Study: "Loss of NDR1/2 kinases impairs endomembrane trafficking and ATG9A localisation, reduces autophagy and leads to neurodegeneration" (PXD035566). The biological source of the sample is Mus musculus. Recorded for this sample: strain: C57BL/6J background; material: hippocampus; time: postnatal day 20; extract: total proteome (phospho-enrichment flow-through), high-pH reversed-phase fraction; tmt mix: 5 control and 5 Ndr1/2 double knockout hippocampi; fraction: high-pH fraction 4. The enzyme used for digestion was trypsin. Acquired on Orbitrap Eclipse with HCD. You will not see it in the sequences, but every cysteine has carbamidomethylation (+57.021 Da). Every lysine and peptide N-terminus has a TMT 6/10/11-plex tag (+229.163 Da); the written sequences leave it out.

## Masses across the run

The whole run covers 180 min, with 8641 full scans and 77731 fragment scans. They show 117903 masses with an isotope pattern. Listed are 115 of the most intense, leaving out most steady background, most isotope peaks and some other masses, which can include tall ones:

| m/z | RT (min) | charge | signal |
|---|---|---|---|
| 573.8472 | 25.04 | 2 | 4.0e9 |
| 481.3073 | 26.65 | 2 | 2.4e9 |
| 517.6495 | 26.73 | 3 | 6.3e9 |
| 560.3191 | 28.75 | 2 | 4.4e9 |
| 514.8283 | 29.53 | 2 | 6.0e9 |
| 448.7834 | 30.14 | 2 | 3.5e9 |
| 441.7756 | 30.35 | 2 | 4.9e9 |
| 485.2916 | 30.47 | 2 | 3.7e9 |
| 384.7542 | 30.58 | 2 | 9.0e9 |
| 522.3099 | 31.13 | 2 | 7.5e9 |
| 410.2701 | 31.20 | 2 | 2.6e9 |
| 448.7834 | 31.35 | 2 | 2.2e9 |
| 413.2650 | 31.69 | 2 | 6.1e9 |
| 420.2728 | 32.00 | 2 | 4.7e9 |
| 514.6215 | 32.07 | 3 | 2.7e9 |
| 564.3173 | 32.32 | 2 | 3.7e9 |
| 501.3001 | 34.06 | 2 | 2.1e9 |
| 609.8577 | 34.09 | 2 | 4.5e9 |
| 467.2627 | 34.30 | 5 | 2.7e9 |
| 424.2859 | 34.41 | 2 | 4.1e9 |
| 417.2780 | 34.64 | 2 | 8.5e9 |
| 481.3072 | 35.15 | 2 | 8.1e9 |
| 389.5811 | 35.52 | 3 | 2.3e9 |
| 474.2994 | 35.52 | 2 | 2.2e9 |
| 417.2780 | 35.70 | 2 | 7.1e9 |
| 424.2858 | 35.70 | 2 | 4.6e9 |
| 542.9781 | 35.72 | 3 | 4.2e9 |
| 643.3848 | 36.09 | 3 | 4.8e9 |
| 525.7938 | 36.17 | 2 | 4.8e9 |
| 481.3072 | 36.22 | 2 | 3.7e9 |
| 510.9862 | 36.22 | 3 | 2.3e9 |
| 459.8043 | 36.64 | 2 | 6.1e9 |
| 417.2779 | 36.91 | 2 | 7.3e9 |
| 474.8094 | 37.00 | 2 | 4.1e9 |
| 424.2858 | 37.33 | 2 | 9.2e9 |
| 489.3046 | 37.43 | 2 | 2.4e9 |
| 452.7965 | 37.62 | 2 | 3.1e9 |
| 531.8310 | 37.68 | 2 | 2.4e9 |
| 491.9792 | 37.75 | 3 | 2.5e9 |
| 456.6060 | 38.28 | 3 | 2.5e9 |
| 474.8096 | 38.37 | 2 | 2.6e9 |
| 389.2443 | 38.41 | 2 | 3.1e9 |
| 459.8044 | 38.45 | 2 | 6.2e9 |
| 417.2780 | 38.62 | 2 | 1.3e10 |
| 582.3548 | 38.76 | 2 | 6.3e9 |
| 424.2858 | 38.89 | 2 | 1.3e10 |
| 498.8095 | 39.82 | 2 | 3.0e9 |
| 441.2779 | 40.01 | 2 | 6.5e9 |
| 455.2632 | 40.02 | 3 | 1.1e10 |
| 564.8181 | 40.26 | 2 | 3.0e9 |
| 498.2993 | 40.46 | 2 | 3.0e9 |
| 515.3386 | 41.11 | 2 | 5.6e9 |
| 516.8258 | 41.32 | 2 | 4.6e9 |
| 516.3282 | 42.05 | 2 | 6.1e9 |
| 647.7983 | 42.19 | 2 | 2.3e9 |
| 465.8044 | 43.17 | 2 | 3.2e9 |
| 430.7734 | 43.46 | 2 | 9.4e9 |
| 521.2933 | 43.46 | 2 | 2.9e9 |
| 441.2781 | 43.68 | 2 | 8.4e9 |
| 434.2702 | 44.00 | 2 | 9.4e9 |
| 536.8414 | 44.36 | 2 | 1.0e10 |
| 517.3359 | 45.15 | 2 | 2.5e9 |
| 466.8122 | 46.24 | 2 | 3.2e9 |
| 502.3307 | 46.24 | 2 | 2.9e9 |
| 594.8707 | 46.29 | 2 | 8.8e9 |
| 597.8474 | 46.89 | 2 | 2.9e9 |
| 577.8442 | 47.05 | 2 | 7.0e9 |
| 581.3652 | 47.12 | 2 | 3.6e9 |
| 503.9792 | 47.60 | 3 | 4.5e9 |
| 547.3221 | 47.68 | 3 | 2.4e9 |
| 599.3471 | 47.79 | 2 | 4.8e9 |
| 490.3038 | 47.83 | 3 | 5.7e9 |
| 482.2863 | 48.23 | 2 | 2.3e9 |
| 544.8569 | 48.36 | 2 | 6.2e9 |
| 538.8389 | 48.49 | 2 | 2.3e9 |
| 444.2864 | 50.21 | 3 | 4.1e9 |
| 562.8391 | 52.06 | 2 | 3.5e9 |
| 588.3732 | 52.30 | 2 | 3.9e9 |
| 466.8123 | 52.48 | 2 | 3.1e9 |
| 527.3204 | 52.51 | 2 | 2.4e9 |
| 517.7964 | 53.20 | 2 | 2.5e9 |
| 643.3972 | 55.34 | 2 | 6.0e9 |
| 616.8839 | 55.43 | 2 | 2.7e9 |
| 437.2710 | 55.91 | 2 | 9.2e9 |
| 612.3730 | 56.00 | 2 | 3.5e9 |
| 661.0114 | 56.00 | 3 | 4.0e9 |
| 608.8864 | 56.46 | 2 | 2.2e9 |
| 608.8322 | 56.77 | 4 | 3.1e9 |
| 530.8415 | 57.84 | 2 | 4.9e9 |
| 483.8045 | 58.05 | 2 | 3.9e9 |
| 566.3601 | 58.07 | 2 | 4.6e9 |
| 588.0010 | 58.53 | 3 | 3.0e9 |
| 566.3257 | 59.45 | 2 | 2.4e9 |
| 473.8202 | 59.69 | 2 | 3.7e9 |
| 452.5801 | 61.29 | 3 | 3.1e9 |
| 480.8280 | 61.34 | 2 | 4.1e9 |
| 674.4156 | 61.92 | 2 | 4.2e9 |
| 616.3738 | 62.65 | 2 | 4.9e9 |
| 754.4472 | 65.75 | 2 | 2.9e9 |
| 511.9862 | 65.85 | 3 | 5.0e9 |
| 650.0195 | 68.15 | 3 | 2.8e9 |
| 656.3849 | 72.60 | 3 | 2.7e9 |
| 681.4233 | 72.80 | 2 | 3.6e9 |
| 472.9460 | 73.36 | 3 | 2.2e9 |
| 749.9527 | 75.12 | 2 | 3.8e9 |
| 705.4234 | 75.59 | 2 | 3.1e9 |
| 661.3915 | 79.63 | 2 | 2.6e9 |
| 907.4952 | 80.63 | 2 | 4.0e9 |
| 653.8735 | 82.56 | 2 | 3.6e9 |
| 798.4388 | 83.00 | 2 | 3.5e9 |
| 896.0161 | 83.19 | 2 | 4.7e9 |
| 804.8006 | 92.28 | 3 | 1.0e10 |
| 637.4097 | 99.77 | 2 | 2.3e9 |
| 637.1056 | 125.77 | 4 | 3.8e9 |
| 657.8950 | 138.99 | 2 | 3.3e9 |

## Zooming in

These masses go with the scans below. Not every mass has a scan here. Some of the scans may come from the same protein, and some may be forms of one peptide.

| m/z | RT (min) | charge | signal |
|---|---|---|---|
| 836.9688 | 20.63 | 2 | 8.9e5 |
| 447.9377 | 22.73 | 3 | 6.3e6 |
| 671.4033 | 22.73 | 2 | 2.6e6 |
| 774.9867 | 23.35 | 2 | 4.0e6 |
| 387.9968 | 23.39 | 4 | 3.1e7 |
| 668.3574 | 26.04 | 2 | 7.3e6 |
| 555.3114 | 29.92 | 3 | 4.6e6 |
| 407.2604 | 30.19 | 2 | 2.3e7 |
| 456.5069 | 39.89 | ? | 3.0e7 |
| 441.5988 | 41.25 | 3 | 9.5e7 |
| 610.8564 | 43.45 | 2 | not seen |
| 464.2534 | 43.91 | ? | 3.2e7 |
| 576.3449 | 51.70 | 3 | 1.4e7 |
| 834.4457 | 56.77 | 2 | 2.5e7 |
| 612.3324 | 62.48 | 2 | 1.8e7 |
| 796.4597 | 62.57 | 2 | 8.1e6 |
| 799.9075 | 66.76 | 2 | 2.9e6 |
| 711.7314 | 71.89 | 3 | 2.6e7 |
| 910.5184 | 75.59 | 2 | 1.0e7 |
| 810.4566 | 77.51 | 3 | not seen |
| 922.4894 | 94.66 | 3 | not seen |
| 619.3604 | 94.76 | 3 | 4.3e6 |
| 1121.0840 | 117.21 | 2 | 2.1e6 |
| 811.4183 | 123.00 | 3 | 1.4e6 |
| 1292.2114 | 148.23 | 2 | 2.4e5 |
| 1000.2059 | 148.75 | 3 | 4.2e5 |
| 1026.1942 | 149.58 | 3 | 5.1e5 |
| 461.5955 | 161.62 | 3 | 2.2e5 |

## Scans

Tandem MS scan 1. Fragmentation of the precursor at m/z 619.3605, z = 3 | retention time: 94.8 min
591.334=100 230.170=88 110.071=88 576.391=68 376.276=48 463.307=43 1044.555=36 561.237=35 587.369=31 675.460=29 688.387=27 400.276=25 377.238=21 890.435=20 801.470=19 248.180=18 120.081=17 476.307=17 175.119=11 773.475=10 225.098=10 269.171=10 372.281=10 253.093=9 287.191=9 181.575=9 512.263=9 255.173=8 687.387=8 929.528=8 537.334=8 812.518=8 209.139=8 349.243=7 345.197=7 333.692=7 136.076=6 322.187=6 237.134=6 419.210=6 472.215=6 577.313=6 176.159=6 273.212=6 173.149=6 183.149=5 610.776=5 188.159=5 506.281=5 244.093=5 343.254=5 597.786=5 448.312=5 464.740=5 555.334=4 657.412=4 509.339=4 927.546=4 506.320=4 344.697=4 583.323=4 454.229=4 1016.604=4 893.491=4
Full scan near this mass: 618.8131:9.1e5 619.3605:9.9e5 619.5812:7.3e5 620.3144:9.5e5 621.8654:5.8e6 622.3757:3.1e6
Proposed peptides:
1) FVDPIQDHVLSK | high
From: Afadin (Afdn, Q9QZQ1)
Annotated peaks: 110.071 Imm-H; 120.081 Imm-F; 209.139 int(HV-28); 225.098 int(DH-28); 230.170 cleaved tag; 237.134 int(HV); 244.093 int(QD); 253.093 int(DH); 349.243 a1; 376.276 y1; 377.238 b1; 448.312 a2; 454.229 int(DPIQ); 463.307 y2; 476.307 b2; 576.391 y3; 591.334 b3; 675.460 y4; 688.387 b4; 773.475 a5; 801.470 b5; 812.518 y5; 927.546 y6; 929.528 b6; 1044.555 b7

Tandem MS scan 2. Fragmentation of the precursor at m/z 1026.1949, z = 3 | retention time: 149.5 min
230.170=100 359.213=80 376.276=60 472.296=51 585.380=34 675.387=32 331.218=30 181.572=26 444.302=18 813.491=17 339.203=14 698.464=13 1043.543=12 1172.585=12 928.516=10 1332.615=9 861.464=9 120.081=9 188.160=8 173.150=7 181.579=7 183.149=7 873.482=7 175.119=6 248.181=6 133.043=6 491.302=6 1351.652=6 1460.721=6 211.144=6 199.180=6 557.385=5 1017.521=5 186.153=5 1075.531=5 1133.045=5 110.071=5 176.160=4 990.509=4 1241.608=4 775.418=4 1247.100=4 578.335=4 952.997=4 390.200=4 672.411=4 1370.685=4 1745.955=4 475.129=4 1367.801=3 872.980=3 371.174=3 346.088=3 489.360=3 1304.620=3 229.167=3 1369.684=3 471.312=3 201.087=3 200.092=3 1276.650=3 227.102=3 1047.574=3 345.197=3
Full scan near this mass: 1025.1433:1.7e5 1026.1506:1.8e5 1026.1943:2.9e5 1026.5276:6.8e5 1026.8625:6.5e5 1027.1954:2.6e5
Proposed peptides:
1) EIILDDDECPLQIFREWPSDK | high
From: Afadin (Afdn, Q9QZQ1)
Annotated peaks: 120.081 Imm-F; 133.043 Imm-C(cam); 183.149 int(PL-28); 211.144 int(PL); 230.170 cleaved tag; 331.218 a1; 339.203 int(PLQ); 346.088 int(DDD); 359.213 b1; 371.174 int(CPL); 376.276 y1; 444.302 a2; 472.296 b2; 475.129 int(DDDE); 491.302 y2; 557.385 a3; 578.335 y3; 585.380 b3; 675.387 y4; 698.464 b4; 813.491 b5; 861.464 y5; 872.980 y12^2; 873.482 y12^2+i; 928.516 b6; 952.997 y13^2; 990.509 y6; 1017.521 y14^2; 1043.543 b7; 1172.585 b8; 1241.608 b18-17^2; 1276.650 y8-17; 1304.620 a9; 1332.615 b9

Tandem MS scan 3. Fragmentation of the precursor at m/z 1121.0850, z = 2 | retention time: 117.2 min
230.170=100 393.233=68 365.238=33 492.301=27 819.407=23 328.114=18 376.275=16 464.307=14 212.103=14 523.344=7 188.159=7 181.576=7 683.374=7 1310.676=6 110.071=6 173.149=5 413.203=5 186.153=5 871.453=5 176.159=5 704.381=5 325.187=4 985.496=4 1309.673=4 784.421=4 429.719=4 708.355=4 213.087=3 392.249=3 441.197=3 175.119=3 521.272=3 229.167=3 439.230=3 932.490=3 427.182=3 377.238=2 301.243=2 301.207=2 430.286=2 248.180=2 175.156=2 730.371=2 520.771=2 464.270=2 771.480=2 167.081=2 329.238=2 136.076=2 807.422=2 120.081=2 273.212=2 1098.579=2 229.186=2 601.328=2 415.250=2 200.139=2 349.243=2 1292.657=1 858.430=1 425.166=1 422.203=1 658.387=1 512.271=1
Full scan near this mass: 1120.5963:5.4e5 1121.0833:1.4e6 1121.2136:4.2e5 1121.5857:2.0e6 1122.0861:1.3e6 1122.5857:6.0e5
Proposed peptides:
1) YVPDDIPNINSTCFK | high
From: Afadin (Afdn, Q9QZQ1)
Annotated peaks: 120.081 Imm-F; 136.076 Imm-Y; 212.103 int(PN); 213.087 int(PD); 230.170 cleaved tag; 325.187 int(IPN); 328.114 int(PDD); 365.238 a1; 376.275 y1; 393.233 b1; 427.182 int(VPDD); 439.230 int(PNIN); 441.197 int(PDDI); 464.307 a2; 492.301 b2; 523.344 y2; 683.374 y3; 704.381 b4; 784.421 y4; 819.407 b5; 871.453 y5; 932.490 b6; 985.496 y6; 1098.579 y7; 1292.657 y9-17; 1309.673 y9; 1310.676 y9+i

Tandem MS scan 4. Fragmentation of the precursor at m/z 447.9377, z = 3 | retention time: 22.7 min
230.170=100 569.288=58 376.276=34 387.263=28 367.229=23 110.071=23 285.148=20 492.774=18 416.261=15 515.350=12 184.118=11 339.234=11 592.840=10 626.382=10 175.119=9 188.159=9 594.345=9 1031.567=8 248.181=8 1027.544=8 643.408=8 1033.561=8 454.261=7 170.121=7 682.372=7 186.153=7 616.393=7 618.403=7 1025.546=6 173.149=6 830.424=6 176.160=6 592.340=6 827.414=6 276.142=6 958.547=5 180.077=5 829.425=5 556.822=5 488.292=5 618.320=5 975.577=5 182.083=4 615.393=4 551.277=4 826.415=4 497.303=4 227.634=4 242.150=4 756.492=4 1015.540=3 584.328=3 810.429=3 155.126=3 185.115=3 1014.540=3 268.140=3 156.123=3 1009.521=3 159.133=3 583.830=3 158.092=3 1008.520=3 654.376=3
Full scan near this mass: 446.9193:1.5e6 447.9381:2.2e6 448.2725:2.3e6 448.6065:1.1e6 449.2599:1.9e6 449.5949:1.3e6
Proposed peptides:
1) HSDLQRK | high
From: Small ribosomal subunit protein bS1m (Mrps28, Q9CY16)
Annotated peaks: 110.071 Imm-H; 184.118 b1^2; 227.634 b2^2; 230.170 cleaved tag; 242.150 int(LQ); 276.142 b3-18^2; 285.148 b3^2; 339.234 a1; 367.229 b1; 376.276 y1; 387.263 y4^2; 454.261 b2; 488.292 y6^2; 515.350 y2-17; 551.277 b3-18; 569.288 b3; 643.408 y3-17; 654.376 a4; 682.372 b4; 756.492 y4-17; 810.429 b5; 958.547 y6-17; 975.577 y6

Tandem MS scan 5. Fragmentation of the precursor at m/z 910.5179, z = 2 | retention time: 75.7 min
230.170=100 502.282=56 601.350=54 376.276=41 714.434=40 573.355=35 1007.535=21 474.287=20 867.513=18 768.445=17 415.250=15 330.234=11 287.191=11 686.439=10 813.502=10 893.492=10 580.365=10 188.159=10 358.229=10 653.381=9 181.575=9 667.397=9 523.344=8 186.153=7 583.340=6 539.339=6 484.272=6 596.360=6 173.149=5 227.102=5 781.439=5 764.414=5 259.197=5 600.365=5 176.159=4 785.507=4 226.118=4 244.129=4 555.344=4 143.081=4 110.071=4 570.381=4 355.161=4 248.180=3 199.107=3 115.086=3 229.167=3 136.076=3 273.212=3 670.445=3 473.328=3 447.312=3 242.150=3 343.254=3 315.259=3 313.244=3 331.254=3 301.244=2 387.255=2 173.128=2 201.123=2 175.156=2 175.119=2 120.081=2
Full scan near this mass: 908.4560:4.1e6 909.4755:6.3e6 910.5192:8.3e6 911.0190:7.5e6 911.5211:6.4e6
Proposed peptides:
1) GAGSVLVPEQGGYK | high
From: TNF receptor-associated factor 3 (Traf3, Q60803)
Annotated peaks: 136.076 Imm-Y; 199.107 int(PE-28); 226.118 int(GSV-18); 227.102 int(PE); 230.170 cleaved tag; 244.129 int(GSV); 259.197 a1; 287.191 b1; 330.234 a2; 355.161 int(PEQ); 358.229 b2; 376.276 y1; 387.255 a3; 415.250 b3; 474.287 a4; 484.272 b4-18; 502.282 b4; 539.339 y2; 573.355 a5; 583.340 b5-18; 596.360 y3; 601.350 b5; 653.381 y4; 686.439 a6; 714.434 b6; 764.414 y5-17; 781.439 y5; 785.507 a7; 813.502 b7; 1007.535 y7

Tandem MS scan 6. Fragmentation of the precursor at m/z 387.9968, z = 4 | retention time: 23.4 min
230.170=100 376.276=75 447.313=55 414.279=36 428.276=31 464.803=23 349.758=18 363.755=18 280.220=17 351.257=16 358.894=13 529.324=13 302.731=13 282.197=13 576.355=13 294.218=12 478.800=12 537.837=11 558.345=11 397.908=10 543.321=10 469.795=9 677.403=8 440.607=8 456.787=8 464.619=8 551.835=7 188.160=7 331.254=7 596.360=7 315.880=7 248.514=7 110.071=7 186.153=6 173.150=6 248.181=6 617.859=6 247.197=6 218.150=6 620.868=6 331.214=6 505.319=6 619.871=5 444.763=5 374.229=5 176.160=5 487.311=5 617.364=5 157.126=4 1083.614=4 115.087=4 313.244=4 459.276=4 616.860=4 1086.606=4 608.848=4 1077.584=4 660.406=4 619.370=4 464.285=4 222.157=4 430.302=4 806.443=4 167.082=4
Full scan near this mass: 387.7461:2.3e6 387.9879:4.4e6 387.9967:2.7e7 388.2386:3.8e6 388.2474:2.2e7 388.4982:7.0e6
Proposed peptides:
1) KRETEAK | high
From: Sorting nexin-2 (Snx2, Q9CWK8)
Annotated peaks: 230.170 cleaved tag; 248.514 b2^3; 294.218 b1^2; 363.755 b2-17^2; 376.276 y1; 428.276 b3-17^2; 447.313 y2; 478.800 b4-17^2; 487.311 b4^2; 543.321 b5-17^2; 551.835 b5^2; 558.345 y3-18; 576.355 y3; 677.403 y4; 806.443 y5

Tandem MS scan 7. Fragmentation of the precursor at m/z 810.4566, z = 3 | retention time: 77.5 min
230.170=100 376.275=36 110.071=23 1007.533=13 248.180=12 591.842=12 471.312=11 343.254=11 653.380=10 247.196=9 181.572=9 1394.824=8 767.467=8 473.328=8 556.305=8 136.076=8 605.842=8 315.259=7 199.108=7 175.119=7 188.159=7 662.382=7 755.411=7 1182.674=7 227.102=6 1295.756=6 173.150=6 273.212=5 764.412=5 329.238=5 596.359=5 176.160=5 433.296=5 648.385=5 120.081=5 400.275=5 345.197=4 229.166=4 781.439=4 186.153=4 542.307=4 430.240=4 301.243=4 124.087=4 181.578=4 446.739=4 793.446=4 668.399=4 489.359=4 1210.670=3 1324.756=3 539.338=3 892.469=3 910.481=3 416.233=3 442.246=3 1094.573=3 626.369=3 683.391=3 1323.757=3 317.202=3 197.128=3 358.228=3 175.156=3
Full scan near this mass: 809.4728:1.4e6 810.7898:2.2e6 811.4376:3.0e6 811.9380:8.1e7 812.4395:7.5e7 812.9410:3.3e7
Compared with scan 5, the neutral mass is about 609.33 Da heavier. Recurring here: that scan's y1, y2, y3, y4, y5 and y7. Moved by the same mass: scan 5's b5 to 1210.670 (b10 here), b6 to 1323.757 (b11 here).
Proposed peptides:
1) LQPDRGAGSVLVPEQGGYK | high
From: TNF receptor-associated factor 3 (Traf3, Q60803)
Annotated peaks: 136.076 Imm-Y; 230.170 cleaved tag; 315.259 a1; 343.254 b1; 376.275 y1; 446.739 y6-18^2; 471.312 b2; 539.338 y2; 556.305 b9^2; 596.359 y3; 605.842 b10^2; 653.380 y4; 662.382 b11^2; 683.391 b4; 764.412 y5-17; 781.439 y5; 892.469 y6-18; 910.481 y6; 1007.533 y7; 1094.573 b9-17; 1182.674 a10; 1210.670 b10; 1295.756 a11; 1323.757 b11; 1324.756 b11+i

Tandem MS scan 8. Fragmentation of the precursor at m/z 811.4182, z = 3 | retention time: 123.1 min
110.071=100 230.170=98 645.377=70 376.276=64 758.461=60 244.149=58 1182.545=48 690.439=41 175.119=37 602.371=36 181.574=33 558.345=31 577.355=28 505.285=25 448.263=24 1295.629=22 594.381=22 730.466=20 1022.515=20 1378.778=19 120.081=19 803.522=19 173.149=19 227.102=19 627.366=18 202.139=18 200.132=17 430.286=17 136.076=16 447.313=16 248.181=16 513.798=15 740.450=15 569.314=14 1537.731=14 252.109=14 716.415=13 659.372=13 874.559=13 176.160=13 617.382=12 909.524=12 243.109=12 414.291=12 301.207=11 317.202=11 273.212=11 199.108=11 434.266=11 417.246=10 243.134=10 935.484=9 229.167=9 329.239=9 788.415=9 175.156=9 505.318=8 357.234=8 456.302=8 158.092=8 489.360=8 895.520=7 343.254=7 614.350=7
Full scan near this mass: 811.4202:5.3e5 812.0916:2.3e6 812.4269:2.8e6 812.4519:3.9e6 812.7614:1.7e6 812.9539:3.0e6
Proposed peptides:
1) SIQSLHNQICSFEIEIER | high
From: TNF receptor-associated factor 3 (Traf3, Q60803)
Annotated peaks: 110.071 Imm-H; 120.081 Imm-F; 158.092 y1-17; 175.119 y1; 230.170 cleaved tag; 243.109 int(NQ); 243.134 int(EI); 252.109 int(HN); 317.202 b1; 417.246 y3; 430.286 b2; 448.263 b6^2; 505.285 b7^2; 558.345 b3; 569.314 b8^2; 617.382 a4; 627.366 b4-18; 645.377 b4; 659.372 y5; 730.466 a5; 740.450 b5-18; 758.461 b5; 788.415 y6; 895.520 b6; 935.484 y7; 1022.515 y8; 1182.545 y9; 1295.629 y10; 1537.731 y12

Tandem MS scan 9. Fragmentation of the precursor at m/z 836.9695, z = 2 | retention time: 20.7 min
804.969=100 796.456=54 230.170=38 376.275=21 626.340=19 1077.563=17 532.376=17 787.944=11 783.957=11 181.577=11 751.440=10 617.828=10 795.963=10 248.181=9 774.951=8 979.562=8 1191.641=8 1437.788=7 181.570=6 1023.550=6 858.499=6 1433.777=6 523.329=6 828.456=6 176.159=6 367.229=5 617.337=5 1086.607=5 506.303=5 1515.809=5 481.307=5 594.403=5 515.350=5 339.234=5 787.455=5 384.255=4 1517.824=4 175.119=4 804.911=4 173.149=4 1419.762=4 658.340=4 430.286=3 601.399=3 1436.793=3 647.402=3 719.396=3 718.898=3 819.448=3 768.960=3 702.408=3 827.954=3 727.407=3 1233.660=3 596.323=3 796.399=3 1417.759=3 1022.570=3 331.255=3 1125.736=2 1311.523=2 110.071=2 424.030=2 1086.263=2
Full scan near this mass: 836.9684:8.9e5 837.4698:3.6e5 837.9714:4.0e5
Proposed peptides:
1) HRVEAGM(ox)DRK | high
From: Afadin (Afdn, Q9QZQ1)
Annotated peaks: 110.071 Imm-H; 230.170 cleaved tag; 339.234 a1; 367.229 b1; 376.275 y1; 506.303 b2-17; 515.350 y2-17; 523.329 b2; 532.376 y2; 594.403 a3; 647.402 y3; 751.440 b4; 804.969 parent-64^2; 828.456 parent-17^2; 858.499 y6-64; 1077.563 b8-64; 1086.607 y8-64; 1233.660 b9-64

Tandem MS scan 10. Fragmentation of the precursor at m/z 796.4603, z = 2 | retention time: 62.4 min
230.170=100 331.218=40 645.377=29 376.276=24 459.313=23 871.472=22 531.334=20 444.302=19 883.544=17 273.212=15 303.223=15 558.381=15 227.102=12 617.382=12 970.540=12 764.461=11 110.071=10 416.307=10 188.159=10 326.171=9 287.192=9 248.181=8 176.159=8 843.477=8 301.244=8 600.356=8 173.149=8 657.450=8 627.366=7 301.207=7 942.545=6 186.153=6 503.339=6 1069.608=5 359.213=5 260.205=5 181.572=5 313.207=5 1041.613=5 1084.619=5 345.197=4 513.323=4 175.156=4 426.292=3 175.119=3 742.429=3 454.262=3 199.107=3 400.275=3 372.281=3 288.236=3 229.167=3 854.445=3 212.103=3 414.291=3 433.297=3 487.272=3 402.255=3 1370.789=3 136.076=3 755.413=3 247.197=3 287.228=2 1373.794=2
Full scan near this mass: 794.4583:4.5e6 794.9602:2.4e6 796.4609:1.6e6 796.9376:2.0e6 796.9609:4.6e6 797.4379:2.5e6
Proposed peptides:
1) TISNPEVVM(ox)K | high
From: Afadin (Afdn, Q9QZQ1)
Annotated peaks: 230.170 cleaved tag; 303.223 a1; 326.171 int(PEV); 331.218 b1; 376.276 y1; 416.307 a2; 426.292 b2-18; 444.302 b2; 459.313 y2-64; 503.339 a3; 513.323 b3-18; 531.334 b3; 558.381 y3-64; 617.382 a4; 627.366 b4-18; 645.377 b4; 657.450 y4-64; 742.429 b5; 764.461 parent-64^2; 843.477 a6; 854.445 b6-17; 871.472 b6; 883.544 y6-64; 942.545 a7; 970.540 b7; 1041.613 a8; 1069.608 b8; 1084.619 y8-64

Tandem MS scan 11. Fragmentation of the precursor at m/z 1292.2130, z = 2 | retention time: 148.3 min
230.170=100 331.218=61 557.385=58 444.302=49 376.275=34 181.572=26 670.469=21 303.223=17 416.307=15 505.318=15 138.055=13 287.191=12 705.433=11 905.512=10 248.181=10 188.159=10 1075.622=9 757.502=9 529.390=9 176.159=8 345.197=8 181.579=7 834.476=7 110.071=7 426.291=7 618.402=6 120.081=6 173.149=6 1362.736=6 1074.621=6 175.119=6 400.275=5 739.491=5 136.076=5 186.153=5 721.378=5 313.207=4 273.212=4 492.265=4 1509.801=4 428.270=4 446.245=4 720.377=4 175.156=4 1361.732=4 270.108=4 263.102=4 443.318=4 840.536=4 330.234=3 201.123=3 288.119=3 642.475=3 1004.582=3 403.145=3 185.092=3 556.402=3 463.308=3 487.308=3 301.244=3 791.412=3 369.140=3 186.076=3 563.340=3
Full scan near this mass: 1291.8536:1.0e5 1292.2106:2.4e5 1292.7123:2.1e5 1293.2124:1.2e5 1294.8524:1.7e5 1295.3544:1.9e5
Proposed peptides:
1) TILLSTTDTADFAVAESLEK | high
From: Afadin (Afdn, Q9QZQ1)
Annotated peaks: 120.081 Imm-F; 201.123 int(LS); 230.170 cleaved tag; 263.102 int(DF); 270.108 int(DTA-18); 288.119 int(DTA); 303.223 a1; 331.218 b1; 376.275 y1; 403.145 int(DTAD); 416.307 a2; 426.291 b2-18; 444.302 b2; 487.308 y2-18; 505.318 y2; 529.390 a3; 557.385 b3; 618.402 y3; 642.475 a4; 670.469 b4; 705.433 y4; 739.491 b5-18; 757.502 b5; 834.476 y5; 840.536 b6-18; 905.512 y6; 1004.582 y7; 1074.621 b8; 1075.622 y8; 1361.732 b11; 1362.736 b11+i; 1509.801 y12

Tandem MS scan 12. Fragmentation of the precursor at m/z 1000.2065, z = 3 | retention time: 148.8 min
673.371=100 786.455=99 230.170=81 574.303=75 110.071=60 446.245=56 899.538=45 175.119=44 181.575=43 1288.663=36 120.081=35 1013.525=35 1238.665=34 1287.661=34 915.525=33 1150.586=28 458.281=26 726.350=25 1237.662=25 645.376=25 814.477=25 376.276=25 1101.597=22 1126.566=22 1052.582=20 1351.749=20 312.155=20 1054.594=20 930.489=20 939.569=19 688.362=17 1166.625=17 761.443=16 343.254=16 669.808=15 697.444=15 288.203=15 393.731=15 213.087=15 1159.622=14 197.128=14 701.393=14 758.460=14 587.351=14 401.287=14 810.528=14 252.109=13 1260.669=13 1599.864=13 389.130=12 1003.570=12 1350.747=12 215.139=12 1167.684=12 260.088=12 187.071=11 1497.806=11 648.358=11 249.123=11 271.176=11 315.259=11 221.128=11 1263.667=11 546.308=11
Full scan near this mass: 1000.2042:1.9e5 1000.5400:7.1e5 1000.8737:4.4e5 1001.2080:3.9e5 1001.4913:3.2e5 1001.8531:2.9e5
Proposed peptides:
1) TDQVLLSDGEITFLANHTLNGEILR | high
From: Guanine nucleotide exchange factor C9orf72 homolog (C9orf72, Q6DFW0)
Annotated peaks: 110.071 Imm-H; 120.081 Imm-F; 175.119 y1; 187.071 int(GE); 197.128 int(IT-18); 215.139 int(IT); 221.128 int(TF-28); 230.170 cleaved tag; 249.123 int(TF); 252.109 int(NH); 260.088 int(SDG); 271.176 y2-17; 288.203 y2; 389.130 int(SDGE); 401.287 y3; 446.245 b2; 546.308 a3; 574.303 b3; 587.351 y5; 645.376 a4; 673.371 b4; 701.393 y6; 758.460 a5; 786.455 b5; 814.477 y7; 899.538 b6; 915.525 y8; 1052.582 y9; 1101.597 b8; 1166.625 y10; 1237.662 y11; 1238.665 y11+i; 1287.661 b10; 1288.663 b10+i; 1350.747 y12; 1497.806 y13
Probable co-eluting peptide: ITGM(ox)LLEIDNSELLHM(ox)LESPESLR/3 at m/z 1001.19, with 648.358 b4; 688.362 y6; 761.443 b5; 930.489 y8; 1003.570 b7

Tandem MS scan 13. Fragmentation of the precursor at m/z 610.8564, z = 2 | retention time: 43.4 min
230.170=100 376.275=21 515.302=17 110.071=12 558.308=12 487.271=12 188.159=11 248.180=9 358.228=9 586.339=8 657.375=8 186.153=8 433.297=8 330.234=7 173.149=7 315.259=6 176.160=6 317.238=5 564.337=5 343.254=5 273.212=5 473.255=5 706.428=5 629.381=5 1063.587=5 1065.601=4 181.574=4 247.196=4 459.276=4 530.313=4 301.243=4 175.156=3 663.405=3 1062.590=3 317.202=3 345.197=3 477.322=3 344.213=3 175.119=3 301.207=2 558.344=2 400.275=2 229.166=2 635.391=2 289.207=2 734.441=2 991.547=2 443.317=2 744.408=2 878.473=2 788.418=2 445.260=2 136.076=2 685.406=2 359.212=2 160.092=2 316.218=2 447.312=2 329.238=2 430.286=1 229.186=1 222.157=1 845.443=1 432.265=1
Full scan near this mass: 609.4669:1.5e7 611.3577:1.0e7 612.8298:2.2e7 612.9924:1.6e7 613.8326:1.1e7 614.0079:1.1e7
Proposed peptides:
1) QEAVMGK | high
From: TNF receptor-associated factor 3 (Traf3, Q60803)
Annotated peaks: 230.170 cleaved tag; 330.234 a1; 358.228 b1; 359.212 y5-17^2; 376.275 y1; 433.297 y2; 459.276 a2; 487.271 b2; 530.313 a3; 558.308 b3; 564.337 y3; 629.381 a4; 657.375 b4; 663.405 y4; 734.441 y5; 788.418 b5; 845.443 b6

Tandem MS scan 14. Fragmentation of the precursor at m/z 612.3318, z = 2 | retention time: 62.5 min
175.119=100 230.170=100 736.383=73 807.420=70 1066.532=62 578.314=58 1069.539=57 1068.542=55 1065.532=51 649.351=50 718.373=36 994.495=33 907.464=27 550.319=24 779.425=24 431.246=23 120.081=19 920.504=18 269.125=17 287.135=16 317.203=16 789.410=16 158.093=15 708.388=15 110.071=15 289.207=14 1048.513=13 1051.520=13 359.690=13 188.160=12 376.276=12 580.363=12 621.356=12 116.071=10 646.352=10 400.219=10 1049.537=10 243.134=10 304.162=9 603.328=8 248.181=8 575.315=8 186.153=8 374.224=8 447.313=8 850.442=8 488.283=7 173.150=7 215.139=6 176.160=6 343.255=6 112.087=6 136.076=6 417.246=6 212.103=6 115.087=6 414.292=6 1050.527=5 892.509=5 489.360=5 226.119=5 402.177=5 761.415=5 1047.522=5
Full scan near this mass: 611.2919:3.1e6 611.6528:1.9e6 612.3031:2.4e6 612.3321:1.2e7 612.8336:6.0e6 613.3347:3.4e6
Proposed peptides:
1) SGGFASALER | high
From: Small ribosomal subunit protein bS1m (Mrps28, Q9CY16)
Annotated peaks: 112.087 Imm-R-17; 120.081 Imm-F; 158.093 y1-17; 175.119 y1; 215.139 int(LE-28); 230.170 cleaved tag; 243.134 int(LE); 287.135 y2-17; 289.207 a1; 304.162 y2; 317.203 b1; 374.224 b2; 400.219 y3-17; 417.246 y3; 431.246 b3; 488.283 y4; 550.319 a4; 575.315 y5; 578.314 b4; 603.328 parent-18^2; 621.356 a5; 646.352 y6; 649.351 b5; 708.388 a6; 718.373 b6-18; 736.383 b6; 779.425 a7; 789.410 b7-18; 807.420 b7; 850.442 y8; 892.509 a8; 907.464 y9; 920.504 b8

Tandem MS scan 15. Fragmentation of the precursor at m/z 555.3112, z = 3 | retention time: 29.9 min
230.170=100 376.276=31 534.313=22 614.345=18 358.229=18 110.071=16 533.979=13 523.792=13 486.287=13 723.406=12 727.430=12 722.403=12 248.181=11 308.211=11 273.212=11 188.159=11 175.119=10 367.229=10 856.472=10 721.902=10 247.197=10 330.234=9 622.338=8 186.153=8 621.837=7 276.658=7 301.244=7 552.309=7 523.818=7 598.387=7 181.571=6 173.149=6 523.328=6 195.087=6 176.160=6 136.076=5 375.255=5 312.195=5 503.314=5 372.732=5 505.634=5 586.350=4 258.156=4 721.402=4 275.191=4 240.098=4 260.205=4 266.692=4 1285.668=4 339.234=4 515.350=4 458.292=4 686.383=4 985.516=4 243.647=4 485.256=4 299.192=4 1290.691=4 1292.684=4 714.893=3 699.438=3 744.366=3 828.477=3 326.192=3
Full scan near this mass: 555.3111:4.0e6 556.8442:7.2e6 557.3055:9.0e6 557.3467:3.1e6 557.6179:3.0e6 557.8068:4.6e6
Proposed peptides:
1) QQQLEEM(ox)RK | high
From: Afadin (Afdn, Q9QZQ1)
Annotated peaks: 230.170 cleaved tag; 266.692 y2^2; 330.234 a1; 358.229 b1; 376.276 y1; 458.292 a2; 486.287 b2; 515.350 y2-17; 533.979 parent-64^3; 534.313 parent-64^3+i; 586.350 a3; 614.345 b3; 699.438 a4; 727.430 b4; 828.477 a5; 856.472 b5; 985.516 b6

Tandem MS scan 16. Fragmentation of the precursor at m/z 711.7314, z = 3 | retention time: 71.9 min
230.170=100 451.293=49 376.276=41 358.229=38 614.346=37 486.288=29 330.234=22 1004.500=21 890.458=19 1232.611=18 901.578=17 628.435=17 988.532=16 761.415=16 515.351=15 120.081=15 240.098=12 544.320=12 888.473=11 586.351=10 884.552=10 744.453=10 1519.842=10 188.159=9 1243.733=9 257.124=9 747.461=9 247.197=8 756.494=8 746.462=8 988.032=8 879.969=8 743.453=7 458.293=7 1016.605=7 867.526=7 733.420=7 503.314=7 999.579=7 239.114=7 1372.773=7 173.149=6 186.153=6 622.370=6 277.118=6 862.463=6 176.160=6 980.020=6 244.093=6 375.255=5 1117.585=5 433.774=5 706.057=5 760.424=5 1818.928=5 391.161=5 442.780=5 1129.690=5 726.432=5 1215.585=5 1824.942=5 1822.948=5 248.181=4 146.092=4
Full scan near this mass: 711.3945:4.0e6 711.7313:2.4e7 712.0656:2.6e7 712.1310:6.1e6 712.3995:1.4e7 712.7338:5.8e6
Proposed peptides:
1) QQQFENLDQQLRK | high
From: Sorting nexin-2 (Snx2, Q9CWK8)
Annotated peaks: 120.081 Imm-F; 230.170 cleaved tag; 244.093 int(EN); 257.124 int(QQ); 277.118 int(FE); 330.234 a1; 358.229 b1; 376.276 y1; 391.161 int(FEN); 442.780 y5-17^2; 451.293 y5^2; 458.293 a2; 486.288 b2; 515.351 y2-17; 586.351 a3; 614.346 b3; 622.370 y8^2; 628.435 y3-17; 706.057 parent-17^3; 733.420 a4; 756.494 y4-17; 760.424 y10^2; 761.415 b4; 862.463 a5; 879.969 y12-17^2; 884.552 y5-17; 890.458 b5; 901.578 y5; 999.579 y6-17; 1004.500 b6; 1016.605 y6; 1117.585 b7; 1129.690 y7; 1215.585 b8-17; 1232.611 b8; 1243.733 y8; 1372.773 y9; 1519.842 y10

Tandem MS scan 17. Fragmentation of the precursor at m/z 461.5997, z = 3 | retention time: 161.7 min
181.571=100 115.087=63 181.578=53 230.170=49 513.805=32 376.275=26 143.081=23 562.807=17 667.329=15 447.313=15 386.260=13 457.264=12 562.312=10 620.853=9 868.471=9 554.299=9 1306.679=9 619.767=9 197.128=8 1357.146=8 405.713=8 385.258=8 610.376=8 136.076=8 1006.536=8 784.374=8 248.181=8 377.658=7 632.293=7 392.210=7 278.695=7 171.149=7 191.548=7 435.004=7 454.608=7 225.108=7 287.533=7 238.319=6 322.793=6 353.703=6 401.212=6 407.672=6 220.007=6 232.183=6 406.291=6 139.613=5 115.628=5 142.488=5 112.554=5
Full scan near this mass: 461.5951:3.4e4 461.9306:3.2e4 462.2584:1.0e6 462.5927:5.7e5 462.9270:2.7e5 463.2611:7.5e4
Proposed peptides: unidentified

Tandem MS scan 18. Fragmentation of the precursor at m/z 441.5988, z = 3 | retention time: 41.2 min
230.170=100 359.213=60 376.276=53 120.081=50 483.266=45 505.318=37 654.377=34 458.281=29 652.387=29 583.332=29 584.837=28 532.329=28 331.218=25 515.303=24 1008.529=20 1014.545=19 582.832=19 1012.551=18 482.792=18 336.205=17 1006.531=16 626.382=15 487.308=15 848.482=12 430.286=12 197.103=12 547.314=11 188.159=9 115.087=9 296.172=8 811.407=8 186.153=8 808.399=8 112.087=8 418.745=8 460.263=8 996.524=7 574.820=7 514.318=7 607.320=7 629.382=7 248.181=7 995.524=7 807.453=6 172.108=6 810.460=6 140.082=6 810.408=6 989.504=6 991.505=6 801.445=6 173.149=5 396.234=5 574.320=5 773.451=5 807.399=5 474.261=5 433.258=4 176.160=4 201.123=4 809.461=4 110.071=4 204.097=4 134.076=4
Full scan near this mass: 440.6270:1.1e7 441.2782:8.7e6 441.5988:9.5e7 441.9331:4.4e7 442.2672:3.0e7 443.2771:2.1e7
Proposed peptides:
1) EVGRFEK | high
From: Sorting nexin-2 (Snx2, Q9CWK8)
Annotated peaks: 112.087 Imm-R-17; 120.081 Imm-F; 230.170 cleaved tag; 331.218 a1; 336.205 b4^2; 359.213 b1; 376.276 y1; 396.234 y4-17^2; 430.286 a2; 433.258 y5^2; 458.281 b2; 460.263 int(VGRF); 474.261 b6^2; 482.792 y6^2; 487.308 a3; 505.318 y2; 515.303 b3; 652.387 y3; 654.377 b4-17; 801.445 b5-17; 848.482 y5-17

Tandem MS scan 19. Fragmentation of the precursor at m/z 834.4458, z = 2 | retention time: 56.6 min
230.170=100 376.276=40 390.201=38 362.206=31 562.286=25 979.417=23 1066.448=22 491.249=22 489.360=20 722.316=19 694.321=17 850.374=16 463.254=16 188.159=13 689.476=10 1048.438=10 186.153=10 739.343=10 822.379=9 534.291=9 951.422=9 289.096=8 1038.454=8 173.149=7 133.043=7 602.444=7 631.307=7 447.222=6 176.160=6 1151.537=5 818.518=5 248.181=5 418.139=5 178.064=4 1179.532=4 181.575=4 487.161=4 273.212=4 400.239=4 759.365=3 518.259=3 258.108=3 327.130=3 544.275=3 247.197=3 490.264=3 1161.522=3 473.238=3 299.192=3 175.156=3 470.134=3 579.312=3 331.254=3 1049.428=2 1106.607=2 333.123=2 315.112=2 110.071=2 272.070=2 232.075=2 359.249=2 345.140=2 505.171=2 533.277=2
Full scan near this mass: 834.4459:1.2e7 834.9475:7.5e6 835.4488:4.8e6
Proposed peptides:
1) CTACQESIIK | high
From: TNF receptor-associated factor 3 (Traf3, Q60803)
Annotated peaks: 133.043 Imm-C(cam); 230.170 cleaved tag; 232.075 int(AC); 258.108 int(QE); 289.096 int(CQ); 315.112 int(TAC-18); 327.130 int(QES-18); 333.123 int(TAC); 345.140 int(QES); 359.249 y1-17; 362.206 a1; 376.276 y1; 390.201 b1; 418.139 int(CQE); 463.254 a2; 473.238 b2-18; 489.360 y2; 491.249 b2; 505.171 int(CQES); 534.291 a3; 544.275 b3-18; 562.286 b3; 602.444 y3; 689.476 y4; 694.321 a4; 722.316 b4; 818.518 y5; 822.379 a5; 850.374 b5; 951.422 a6; 979.417 b6; 1038.454 a7; 1048.438 b7-18; 1049.428 b7-17; 1066.448 b7; 1106.607 y7; 1151.537 a8; 1161.522 b8-18; 1179.532 b8

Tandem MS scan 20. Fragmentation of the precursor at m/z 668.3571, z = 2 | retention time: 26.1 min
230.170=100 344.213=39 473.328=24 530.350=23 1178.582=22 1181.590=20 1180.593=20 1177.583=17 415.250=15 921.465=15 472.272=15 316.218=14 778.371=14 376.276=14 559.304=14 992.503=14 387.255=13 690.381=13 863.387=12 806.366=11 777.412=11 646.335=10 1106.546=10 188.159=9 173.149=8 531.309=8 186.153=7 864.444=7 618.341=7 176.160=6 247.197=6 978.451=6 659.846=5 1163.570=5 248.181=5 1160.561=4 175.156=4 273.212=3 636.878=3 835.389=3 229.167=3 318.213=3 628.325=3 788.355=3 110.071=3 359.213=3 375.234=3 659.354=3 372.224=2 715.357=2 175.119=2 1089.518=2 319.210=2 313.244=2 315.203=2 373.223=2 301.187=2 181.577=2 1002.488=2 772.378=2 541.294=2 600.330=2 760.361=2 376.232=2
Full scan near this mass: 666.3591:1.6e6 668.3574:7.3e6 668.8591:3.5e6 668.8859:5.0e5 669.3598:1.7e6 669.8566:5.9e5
Proposed peptides:
1) NAGSSCGPK | high
From: Cancer-related nucleoside-triphosphatase homolog (Ntpcr, Q9CQA9)
Annotated peaks: 230.170 cleaved tag; 316.218 a1; 344.213 b1; 376.276 y1; 387.255 a2; 415.250 b2; 472.272 b3; 473.328 y2; 530.350 y3; 531.309 a4; 541.294 b4-18; 559.304 b4; 618.341 a5; 628.325 b5-18; 646.335 b5; 659.354 parent-18^2; 659.846 parent-17^2; 690.381 y4; 777.412 y5; 778.371 a6; 788.355 b6-18; 806.366 b6; 835.389 a7; 863.387 b7; 864.444 y6; 921.465 y7; 992.503 y8

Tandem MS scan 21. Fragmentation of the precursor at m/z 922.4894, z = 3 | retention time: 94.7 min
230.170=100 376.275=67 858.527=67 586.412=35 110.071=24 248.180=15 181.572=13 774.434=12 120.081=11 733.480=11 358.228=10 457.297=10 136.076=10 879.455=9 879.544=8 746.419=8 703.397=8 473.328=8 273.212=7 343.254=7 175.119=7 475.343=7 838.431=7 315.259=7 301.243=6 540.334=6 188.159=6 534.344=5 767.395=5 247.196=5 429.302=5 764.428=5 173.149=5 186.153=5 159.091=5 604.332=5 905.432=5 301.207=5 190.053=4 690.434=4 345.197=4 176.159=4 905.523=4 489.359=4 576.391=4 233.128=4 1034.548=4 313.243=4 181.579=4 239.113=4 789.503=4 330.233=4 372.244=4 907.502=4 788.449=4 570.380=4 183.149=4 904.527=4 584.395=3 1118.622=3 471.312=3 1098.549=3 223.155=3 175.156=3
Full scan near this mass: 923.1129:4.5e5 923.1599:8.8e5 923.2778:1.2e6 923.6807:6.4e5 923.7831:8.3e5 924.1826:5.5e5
Proposed peptides:
1) QVM(ox)YAPYPTTHIDVDVNTVK | high
From: Guanine nucleotide exchange factor C9orf72 homolog (C9orf72, Q6DFW0)
Annotated peaks: 110.071 Imm-H; 136.076 Imm-Y; 230.170 cleaved tag; 330.233 a1; 358.228 b1; 376.275 y1; 429.302 a2; 457.297 b2; 475.343 y2; 540.334 b3-64; 576.391 y3; 604.332 b3; 690.434 y4; 703.397 b4-64; 767.395 b4; 774.434 b5-64; 789.503 y5; 838.431 b5; 904.527 y6; 1034.548 b7-64; 1098.549 b7; 1118.622 y8

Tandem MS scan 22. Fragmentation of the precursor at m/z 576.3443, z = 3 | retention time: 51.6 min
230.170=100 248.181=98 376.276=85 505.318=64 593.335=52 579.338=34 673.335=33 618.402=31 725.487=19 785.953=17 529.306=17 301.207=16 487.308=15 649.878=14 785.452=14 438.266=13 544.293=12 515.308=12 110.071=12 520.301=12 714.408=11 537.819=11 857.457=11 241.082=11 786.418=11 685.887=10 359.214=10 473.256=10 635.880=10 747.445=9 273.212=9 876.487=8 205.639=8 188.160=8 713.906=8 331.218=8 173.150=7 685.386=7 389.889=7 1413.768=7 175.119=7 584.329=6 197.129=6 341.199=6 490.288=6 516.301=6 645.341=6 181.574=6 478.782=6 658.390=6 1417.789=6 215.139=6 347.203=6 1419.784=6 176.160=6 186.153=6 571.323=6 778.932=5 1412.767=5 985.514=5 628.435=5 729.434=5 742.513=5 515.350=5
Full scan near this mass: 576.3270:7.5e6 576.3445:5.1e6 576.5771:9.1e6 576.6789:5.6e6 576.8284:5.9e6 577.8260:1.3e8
Proposed peptides:
1) ENAELAQPLRK | high
From: Afadin (Afdn, Q9QZQ1)
Annotated peaks: 230.170 cleaved tag; 331.218 a1; 359.214 b1; 376.276 y1; 473.256 b2; 515.350 y2-17; 516.301 a3; 544.293 b3; 628.435 y3-17; 645.341 a4; 673.335 b4; 725.487 y4-17; 742.513 y4; 786.418 b5; 857.457 b6; 985.514 b7

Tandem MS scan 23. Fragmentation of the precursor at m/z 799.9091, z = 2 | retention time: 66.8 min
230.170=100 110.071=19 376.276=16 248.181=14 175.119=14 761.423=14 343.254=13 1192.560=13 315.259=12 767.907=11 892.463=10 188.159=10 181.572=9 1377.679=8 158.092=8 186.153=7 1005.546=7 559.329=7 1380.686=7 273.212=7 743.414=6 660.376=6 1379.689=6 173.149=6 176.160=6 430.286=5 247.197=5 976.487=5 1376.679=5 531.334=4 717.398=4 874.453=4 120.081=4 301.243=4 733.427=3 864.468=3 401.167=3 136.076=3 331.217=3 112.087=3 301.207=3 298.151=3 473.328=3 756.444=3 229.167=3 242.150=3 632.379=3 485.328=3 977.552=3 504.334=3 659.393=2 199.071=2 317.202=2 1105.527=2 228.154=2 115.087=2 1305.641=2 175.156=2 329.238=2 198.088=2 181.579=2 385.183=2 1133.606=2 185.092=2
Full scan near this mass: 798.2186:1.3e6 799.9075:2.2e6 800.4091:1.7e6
Proposed peptides:
1) ISETTMLQSGM(ox)R | high
From: Afadin (Afdn, Q9QZQ1)
Annotated peaks: 112.087 Imm-R-17; 158.092 y1-17; 175.119 y1; 230.170 cleaved tag; 315.259 a1; 343.254 b1; 430.286 b2; 531.334 a3; 559.329 b3; 632.379 a4; 660.376 b4; 733.427 a5; 743.414 b5-18; 761.423 b5; 767.907 parent-64^2; 864.468 a6; 874.453 b6-18; 892.463 b6; 976.487 y9-64; 977.552 a7; 1005.546 b7; 1105.527 y10-64; 1133.606 b8; 1192.560 y11-64

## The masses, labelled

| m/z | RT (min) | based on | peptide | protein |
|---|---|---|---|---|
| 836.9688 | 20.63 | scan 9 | HRVEAGM(ox)DRK | Afdn |
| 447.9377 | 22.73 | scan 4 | HSDLQRK | Mrps28 |
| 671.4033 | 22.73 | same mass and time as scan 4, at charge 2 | HSDLQRK | Mrps28 |
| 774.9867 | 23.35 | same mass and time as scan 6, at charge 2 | KRETEAK | Snx2 |
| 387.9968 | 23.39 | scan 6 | KRETEAK | Snx2 |
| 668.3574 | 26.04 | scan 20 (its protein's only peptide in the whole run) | NAGSSCGPK | Ntpcr (rests on one peptide) |
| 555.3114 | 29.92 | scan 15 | QQQLEEM(ox)RK | Afdn |
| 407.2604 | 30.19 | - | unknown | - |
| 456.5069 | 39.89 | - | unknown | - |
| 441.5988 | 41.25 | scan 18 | EVGRFEK | Snx2 |
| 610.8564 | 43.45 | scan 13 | QEAVMGK | Traf3 |
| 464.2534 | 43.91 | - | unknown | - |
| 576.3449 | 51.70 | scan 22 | ENAELAQPLRK | Afdn |
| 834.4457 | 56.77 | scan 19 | CTACQESIIK | Traf3 |
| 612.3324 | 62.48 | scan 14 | SGGFASALER | Mrps28 |
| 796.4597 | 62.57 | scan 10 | TISNPEVVM(ox)K | Afdn |
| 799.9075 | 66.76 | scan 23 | ISETTMLQSGM(ox)R | Afdn |
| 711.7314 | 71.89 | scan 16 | QQQFENLDQQLRK | Snx2 |
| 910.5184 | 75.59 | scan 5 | GAGSVLVPEQGGYK | Traf3 |
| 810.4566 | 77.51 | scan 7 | LQPDRGAGSVLVPEQGGYK | Traf3 |
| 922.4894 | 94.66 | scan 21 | QVM(ox)YAPYPTTHIDVDVNTVK | C9orf72 |
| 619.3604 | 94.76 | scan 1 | FVDPIQDHVLSK | Afdn |
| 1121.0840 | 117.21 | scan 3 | YVPDDIPNINSTCFK | Afdn |
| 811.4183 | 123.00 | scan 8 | SIQSLHNQICSFEIEIER | Traf3 |
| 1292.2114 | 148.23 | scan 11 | TILLSTTDTADFAVAESLEK | Afdn |
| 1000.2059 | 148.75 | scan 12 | TDQVLLSDGEITFLANHTLNGEILR | C9orf72 |
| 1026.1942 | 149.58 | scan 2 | EIILDDDECPLQIFREWPSDK | Afdn |
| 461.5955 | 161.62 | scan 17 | unknown | - |

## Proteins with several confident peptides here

- Scans 1, 2, 3, 9, 10, 11, 15, 22 and 23: 9 peptides of Afadin (Afdn, Q9QZQ1). These scans cover residues 214-223, 265-284, 316-336, 477-488, 499-510, 858-872, 993-1003, 1290-1299 and 1611-1619 of its 1820 residues.
- Scans 4 and 14: 2 peptides of Small ribosomal subunit protein bS1m (Mrps28, Q9CY16). These scans cover residues 49-65 of its 186 residues.
- Scans 5, 7, 8, 13 and 19: 5 peptides of TNF receptor-associated factor 3 (Traf3, Q60803). These scans cover residues 21-39, 87-96, 286-303 and 429-435 of its 567 residues.
- Scans 6, 16 and 18: 3 peptides of Sorting nexin-2 (Snx2, Q9CWK8). These scans cover residues 310-322, 427-433 and 474-480 of its 519 residues.
- Scans 12 and 21: 2 peptides of Guanine nucleotide exchange factor C9orf72 homolog (C9orf72, Q6DFW0). These scans cover residues 49-73 and 297-316 of its 481 residues.